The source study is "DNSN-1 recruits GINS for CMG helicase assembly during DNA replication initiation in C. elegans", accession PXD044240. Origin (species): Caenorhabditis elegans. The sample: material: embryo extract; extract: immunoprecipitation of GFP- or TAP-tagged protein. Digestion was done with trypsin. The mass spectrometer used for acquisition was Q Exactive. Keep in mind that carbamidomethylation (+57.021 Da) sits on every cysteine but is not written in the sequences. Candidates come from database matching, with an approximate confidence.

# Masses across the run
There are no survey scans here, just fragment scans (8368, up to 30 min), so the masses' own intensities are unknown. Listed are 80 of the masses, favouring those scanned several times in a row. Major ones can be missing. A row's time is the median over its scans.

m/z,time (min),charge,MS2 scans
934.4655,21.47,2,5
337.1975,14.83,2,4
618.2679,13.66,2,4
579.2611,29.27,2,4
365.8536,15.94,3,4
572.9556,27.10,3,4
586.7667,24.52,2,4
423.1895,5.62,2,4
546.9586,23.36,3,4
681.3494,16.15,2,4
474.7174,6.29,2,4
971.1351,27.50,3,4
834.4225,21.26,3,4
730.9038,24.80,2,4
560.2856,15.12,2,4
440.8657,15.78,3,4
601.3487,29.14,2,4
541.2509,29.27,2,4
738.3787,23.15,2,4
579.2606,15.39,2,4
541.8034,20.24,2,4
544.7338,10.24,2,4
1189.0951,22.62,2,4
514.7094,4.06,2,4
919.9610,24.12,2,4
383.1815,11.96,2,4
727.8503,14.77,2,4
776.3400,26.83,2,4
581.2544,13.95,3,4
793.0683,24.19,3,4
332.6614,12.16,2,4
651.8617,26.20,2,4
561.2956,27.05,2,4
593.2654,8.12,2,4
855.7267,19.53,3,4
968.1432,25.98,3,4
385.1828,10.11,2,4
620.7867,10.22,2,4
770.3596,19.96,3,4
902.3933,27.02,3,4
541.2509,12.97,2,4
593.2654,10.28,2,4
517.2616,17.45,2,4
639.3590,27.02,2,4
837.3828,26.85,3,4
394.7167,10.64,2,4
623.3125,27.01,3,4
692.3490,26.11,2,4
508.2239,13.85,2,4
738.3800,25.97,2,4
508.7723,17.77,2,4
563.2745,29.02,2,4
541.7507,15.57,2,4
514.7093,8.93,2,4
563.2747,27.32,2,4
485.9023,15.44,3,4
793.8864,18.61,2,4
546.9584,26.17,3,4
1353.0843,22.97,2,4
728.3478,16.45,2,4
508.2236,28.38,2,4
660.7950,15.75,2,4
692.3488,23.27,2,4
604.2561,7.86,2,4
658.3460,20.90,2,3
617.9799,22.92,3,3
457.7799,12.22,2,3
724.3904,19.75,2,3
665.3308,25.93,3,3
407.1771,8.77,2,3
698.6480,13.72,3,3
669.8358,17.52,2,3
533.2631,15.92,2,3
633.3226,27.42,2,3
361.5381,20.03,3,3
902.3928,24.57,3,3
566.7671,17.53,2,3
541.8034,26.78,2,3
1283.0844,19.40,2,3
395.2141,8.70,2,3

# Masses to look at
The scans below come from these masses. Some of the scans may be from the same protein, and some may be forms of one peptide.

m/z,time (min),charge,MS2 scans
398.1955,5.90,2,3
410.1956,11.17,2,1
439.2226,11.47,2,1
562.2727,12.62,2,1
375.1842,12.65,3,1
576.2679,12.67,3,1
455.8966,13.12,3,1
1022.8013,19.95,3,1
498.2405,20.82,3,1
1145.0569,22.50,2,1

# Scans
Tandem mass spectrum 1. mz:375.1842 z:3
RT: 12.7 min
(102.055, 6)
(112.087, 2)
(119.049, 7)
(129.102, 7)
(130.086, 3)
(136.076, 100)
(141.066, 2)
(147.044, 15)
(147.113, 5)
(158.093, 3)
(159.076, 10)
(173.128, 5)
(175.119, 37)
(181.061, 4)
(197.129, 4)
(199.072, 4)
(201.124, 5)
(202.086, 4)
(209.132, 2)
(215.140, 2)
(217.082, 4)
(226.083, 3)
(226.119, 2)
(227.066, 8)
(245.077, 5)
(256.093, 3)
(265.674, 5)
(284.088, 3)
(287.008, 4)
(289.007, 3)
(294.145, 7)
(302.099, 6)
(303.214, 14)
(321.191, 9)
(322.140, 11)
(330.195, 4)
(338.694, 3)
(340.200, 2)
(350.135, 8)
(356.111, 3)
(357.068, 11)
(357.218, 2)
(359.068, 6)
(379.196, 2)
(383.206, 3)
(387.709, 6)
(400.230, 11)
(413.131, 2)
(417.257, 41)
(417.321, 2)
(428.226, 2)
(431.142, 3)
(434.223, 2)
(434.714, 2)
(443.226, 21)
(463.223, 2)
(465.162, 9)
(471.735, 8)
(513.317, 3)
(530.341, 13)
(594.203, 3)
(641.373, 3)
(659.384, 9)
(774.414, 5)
Suggested sequence: YEGDRQLDK
Certainty: good
Could also be: n/a
What each peak is:
102.055	Imm-E
112.087	Imm-R-NH3
129.102	y1-H2O
130.086	y1-NH3
136.076	Imm-Y
147.113	y1
284.088	int. EGD-H2O
302.099	int. EGD
321.191	y5-H2O²⁺
322.140	a3
330.195	y5²⁺
350.135	b3
357.218	y3-H2O
379.196	y6-NH3²⁺
387.709	y6²⁺
465.162	b4
471.735	y8-H2O²⁺
641.373	y5-H2O
659.384	y5
774.414	y6

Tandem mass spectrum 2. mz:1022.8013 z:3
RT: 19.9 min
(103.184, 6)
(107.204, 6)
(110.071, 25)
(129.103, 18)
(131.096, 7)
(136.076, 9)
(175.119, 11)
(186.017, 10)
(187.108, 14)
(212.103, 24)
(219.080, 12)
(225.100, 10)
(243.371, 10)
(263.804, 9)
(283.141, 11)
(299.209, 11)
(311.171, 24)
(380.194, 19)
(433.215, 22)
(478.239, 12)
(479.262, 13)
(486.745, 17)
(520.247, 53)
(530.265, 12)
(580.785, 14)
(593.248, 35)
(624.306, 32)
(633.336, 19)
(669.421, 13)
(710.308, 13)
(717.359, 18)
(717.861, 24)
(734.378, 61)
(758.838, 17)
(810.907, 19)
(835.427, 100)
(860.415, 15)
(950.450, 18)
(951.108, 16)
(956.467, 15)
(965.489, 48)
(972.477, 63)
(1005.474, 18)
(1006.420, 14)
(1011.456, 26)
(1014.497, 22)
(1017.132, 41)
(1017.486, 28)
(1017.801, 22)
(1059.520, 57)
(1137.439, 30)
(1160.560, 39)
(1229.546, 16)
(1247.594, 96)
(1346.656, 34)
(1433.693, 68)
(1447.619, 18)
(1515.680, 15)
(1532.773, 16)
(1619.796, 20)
Suggested sequence: EESRMSGECAPNVSVSVSTSHTTISGGGSR
Certainty: firm
Could also be: n/a
What each peak is:
110.071	Imm-H
175.119	y1
187.108	int. VS
212.103	int. PN
219.080	int. MS
225.100	int. SH
283.141	int. APN
311.171	int. PNV
433.215	y5
478.239	y10-NH3²⁺
486.745	y10²⁺
520.247	y6
530.265	y11²⁺
580.785	y12²⁺
624.306	y13²⁺
633.336	y7
717.359	y15²⁺
717.861	y15²⁺ 13C
734.378	y8
835.427	y9
956.467	y20-H2O²⁺
965.489	y20²⁺
972.477	y10
1017.132	prec-NH3³⁺
1059.520	y11
1137.439	b10
1160.560	y12
1247.594	y13
1346.656	y14
1433.693	y15
1447.619	b13
1532.773	y16
1619.796	y17

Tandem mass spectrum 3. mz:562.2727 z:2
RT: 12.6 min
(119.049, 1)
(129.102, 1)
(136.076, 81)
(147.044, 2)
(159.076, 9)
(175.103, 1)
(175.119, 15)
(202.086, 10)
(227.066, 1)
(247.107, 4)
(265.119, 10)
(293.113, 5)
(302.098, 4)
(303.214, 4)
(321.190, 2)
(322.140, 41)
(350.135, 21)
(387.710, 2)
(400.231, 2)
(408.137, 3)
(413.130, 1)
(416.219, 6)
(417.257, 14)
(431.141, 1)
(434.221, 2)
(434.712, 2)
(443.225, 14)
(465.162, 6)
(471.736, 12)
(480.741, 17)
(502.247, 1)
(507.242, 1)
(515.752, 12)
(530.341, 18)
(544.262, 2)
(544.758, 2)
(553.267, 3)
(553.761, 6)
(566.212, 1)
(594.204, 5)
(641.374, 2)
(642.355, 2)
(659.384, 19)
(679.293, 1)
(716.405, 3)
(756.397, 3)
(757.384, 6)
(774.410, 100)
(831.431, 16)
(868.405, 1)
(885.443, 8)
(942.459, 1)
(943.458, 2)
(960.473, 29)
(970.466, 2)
The same neutral mass as scan 1, in a different charge state and at about the same time. Shared peaks include scan 1's b3, b4, y5, y6 and y6²⁺.
Suggested sequence: YEGDRQLDK
Certainty: good
Could also be: YEGDQRLDK, speculative
The peaks leave doubt about the order of one residue pair.
What each peak is under the best match:
129.102	y1-H2O
136.076	Imm-Y
265.119	a2
293.113	b2
302.098	int. EGD
321.190	y5-H2O²⁺
322.140	a3
350.135	b3
387.710	y6²⁺
416.219	y7²⁺
465.162	b4
471.736	y8-H2O²⁺
480.741	y8²⁺
553.267	prec-H2O²⁺
553.761	prec-NH3²⁺
641.374	y5-H2O
642.355	y5-NH3
659.384	y5
756.397	y6-H2O
757.384	y6-NH3
774.410	y6
831.431	y7
942.459	y8-H2O
960.473	y8

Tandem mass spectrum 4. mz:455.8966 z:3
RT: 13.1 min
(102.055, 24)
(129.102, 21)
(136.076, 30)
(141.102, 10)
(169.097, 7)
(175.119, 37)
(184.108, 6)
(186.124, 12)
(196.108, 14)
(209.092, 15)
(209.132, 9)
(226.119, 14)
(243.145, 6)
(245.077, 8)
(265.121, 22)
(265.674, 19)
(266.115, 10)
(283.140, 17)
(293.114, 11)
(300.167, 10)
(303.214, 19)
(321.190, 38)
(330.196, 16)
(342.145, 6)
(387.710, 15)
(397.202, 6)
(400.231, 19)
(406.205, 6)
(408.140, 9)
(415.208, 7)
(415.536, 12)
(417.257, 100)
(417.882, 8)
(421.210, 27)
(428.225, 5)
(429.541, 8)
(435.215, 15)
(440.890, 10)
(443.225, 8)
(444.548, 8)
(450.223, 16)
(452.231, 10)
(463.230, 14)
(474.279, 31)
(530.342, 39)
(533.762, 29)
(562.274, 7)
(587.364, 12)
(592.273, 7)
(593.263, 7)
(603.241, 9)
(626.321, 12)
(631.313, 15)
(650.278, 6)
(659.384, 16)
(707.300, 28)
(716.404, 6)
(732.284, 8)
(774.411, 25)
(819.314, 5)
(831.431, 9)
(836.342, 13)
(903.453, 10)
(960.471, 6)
Suggested sequence: SGEAYAQELNRK
Certainty: good
Could also be: n/a
What each peak is:
102.055	Imm-E
129.102	y1-H2O
136.076	Imm-Y
209.132	y3²⁺
265.674	y4²⁺
303.214	y2
321.190	y5-H2O²⁺
330.196	y5²⁺
400.231	y3-NH3
417.257	y3
450.223	prec-NH3³⁺
530.342	y4
631.313	y11-NH3²⁺
659.384	y5
707.300	b7
819.314	b8-NH3
836.342	b8

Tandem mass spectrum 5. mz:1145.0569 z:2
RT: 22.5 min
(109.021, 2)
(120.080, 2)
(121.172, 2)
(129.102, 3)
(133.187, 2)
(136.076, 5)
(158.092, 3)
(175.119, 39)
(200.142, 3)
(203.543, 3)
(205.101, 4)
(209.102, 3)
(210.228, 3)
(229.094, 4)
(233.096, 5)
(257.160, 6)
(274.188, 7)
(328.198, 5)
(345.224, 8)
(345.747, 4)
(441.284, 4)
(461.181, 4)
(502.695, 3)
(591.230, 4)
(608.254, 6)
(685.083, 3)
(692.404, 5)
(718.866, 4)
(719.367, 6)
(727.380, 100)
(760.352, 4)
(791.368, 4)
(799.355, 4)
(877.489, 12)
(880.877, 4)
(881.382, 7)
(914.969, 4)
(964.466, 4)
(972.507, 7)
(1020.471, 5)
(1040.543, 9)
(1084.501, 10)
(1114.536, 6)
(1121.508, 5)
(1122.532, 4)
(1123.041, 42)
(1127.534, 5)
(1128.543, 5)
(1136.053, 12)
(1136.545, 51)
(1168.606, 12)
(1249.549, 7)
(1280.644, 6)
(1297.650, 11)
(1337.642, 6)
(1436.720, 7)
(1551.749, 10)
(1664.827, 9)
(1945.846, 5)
Suggested sequence: TMNNFLDREQYGQYALAVR
Certainty: firm
Could also be: n/a
What each peak is:
120.080	Imm-F
136.076	Imm-Y
158.092	y1-NH3
175.119	y1
205.101	a2
229.094	int. NN
233.096	b2
257.160	y2-NH3
274.188	y2
328.198	y3-NH3
345.224	y3
441.284	y4-NH3
461.181	b4
591.230	b5-NH3
608.254	b5
692.404	y6
718.866	y12-NH3²⁺
719.367	y12-NH3²⁺ 13C
727.380	y12²⁺
799.355	b13²⁺
877.489	y8
880.877	b14²⁺
881.382	b14²⁺ 13C
914.969	y15²⁺
1040.543	y9
1121.508	b9
1136.053	prec-H2O²⁺
1136.545	prec-NH3²⁺
1168.606	y10
1249.549	b10
1297.650	y11
1436.720	y12-NH3
1551.749	y13-NH3
1664.827	y14-NH3

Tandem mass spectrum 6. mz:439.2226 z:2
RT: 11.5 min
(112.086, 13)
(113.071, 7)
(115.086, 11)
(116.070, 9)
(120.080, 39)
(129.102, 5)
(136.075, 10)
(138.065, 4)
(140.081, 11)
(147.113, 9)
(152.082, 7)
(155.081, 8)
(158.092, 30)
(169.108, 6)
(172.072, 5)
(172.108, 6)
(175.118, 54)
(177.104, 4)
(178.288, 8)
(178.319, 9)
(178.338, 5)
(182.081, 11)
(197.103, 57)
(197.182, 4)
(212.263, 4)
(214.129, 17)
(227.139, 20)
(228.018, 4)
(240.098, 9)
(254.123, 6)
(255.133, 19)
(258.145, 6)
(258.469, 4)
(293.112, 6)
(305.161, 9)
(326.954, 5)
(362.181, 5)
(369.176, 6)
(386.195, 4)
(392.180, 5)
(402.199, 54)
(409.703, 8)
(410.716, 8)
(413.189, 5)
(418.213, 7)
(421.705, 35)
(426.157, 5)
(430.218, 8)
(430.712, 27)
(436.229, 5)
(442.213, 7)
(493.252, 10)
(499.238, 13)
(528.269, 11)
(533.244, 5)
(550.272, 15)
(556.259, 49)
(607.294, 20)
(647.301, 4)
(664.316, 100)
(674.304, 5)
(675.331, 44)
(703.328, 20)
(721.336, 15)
Suggested sequence: GRGGGGGGFR
Certainty: good
Could also be: n/a
What each peak is:
112.086	Imm-R-NH3
120.080	Imm-F
158.092	y1-NH3
172.072	int. GGG
175.118	y1
197.103	b2-NH3
214.129	b2
254.123	b3-NH3
305.161	y2-NH3
362.181	y3-NH3
402.199	y9-NH3²⁺
410.716	y9²⁺
430.218	prec-H2O²⁺
430.712	prec-NH3²⁺
436.229	y4
442.213	b6
493.252	y5
499.238	b7
533.244	y6-NH3
550.272	y6
556.259	b8
607.294	y7
664.316	y8
675.331	a9
703.328	b9

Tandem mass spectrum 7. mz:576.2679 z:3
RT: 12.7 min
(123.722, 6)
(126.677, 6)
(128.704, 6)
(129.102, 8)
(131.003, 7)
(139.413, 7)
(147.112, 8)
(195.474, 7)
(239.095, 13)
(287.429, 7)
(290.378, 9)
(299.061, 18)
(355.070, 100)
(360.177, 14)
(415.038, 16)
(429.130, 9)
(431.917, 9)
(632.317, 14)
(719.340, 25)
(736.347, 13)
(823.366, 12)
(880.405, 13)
Suggested sequence: SNGPHGSVSGQSSGFGHK
Certainty: good
Could also be: n/a
What each peak is:
129.102	y1-H2O
147.112	y1
360.177	y7²⁺
632.317	y6
719.340	y7
736.347	b8
823.366	b9
880.405	b10

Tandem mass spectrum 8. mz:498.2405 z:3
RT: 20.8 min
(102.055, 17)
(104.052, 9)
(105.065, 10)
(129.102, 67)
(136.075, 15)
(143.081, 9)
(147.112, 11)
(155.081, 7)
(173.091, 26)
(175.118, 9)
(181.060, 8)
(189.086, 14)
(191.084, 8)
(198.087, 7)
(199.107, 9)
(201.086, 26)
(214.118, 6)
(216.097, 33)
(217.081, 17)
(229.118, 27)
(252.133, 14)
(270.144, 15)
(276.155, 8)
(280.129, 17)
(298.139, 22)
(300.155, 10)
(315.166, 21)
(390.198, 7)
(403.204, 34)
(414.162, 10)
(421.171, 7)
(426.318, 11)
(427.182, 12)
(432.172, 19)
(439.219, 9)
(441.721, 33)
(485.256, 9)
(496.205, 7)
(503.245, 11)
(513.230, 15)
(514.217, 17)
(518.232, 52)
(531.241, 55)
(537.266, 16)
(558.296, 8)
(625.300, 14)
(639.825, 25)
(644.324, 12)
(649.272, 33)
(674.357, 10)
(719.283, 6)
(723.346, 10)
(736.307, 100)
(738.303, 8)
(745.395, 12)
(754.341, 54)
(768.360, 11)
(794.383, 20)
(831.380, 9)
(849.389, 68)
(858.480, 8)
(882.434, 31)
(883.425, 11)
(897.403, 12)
Suggested sequence: SETNVILSMDNNR
Certainty: firm
Could also be: n/a
What each peak is:
102.055	Imm-E
104.052	Imm-M
175.118	y1
189.086	a2
217.081	b2
315.166	int. TNV
403.204	y3
414.162	b4-H2O
432.172	b4
503.245	a5
513.230	b5-H2O
514.217	b5-NH3
518.232	y4
531.241	b5
644.324	b6
649.272	y5
719.283	y6-NH3
736.307	y6
831.380	y7-H2O
849.389	y7

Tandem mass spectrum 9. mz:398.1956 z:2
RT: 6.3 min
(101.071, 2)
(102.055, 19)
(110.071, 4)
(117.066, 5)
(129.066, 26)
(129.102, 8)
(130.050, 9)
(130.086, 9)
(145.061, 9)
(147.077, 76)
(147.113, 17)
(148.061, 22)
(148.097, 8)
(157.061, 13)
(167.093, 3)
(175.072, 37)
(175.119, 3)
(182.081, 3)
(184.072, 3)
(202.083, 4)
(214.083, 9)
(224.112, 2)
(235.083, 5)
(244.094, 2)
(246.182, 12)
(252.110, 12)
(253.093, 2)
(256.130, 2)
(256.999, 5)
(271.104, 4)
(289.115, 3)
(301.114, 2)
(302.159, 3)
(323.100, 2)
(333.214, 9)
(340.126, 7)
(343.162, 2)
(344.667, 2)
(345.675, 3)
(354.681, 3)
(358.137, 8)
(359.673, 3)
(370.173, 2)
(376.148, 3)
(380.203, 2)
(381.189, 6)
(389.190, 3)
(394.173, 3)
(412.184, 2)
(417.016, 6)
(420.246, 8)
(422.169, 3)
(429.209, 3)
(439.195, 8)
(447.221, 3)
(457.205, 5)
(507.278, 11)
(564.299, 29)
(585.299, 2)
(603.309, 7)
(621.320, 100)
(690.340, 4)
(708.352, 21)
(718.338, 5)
Suggested sequence: SSGGSSSVK
Certainty: firm
Could also be: n/a
What each peak is:
117.066	int. SG-CO
129.102	y1-H2O
130.086	y1-NH3
145.061	int. SG
147.077	a2
147.113	y1
157.061	b2-H2O
175.072	b2
184.072	int. SGG-H2O
202.083	int. SGG
214.083	b3-H2O
246.182	y2
271.104	b4-H2O
289.115	b4
302.159	y7-H2O²⁺
333.214	y3
345.675	y8-H2O²⁺
354.681	y8²⁺
358.137	b5-H2O
376.148	b5
389.190	prec-H2O²⁺
420.246	y4
507.278	y5
564.299	y6
603.309	y7-H2O
621.320	y7
690.340	y8-H2O
708.352	y8

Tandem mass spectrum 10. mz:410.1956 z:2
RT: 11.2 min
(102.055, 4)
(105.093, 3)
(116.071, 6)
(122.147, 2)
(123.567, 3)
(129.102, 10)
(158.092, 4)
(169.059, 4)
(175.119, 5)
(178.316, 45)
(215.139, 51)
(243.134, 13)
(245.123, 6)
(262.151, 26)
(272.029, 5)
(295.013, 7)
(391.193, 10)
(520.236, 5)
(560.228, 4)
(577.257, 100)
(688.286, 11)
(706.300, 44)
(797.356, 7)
Suggested sequence: IEEGESR
Certainty: good
Could also be: n/a
What each peak is:
102.055	Imm-E
158.092	y1-NH3
175.119	y1
215.139	a2
243.134	b2
245.123	y2-NH3
262.151	y2
391.193	y3
560.228	y5-NH3
577.257	y5
688.286	y6-H2O
706.300	y6

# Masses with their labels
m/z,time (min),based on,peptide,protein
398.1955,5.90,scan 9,SSGGSSSVK,-
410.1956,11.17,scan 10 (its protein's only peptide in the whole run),IEEGESR,math-26 (rests on one peptide)
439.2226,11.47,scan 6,GRGGGGGGFR,-
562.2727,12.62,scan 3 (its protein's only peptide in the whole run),YEGDRQLDK,Glycosyltransferase family 92 protein (Q22213) (rests on one peptide)
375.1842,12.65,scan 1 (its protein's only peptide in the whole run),YEGDRQLDK,Glycosyltransferase family 92 protein (Q22213) (rests on one peptide)
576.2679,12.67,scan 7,SNGPHGSVSGQSSGFGHK,-
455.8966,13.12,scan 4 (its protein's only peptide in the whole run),SGEAYAQELNRK,sftb-1 (rests on one peptide)
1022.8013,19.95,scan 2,EESRMSGECAPNVSVSVSTSHTTISGGGSR,-
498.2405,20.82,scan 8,SETNVILSMDNNR,-
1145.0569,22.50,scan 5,TMNNFLDREQYGQYALAVR,-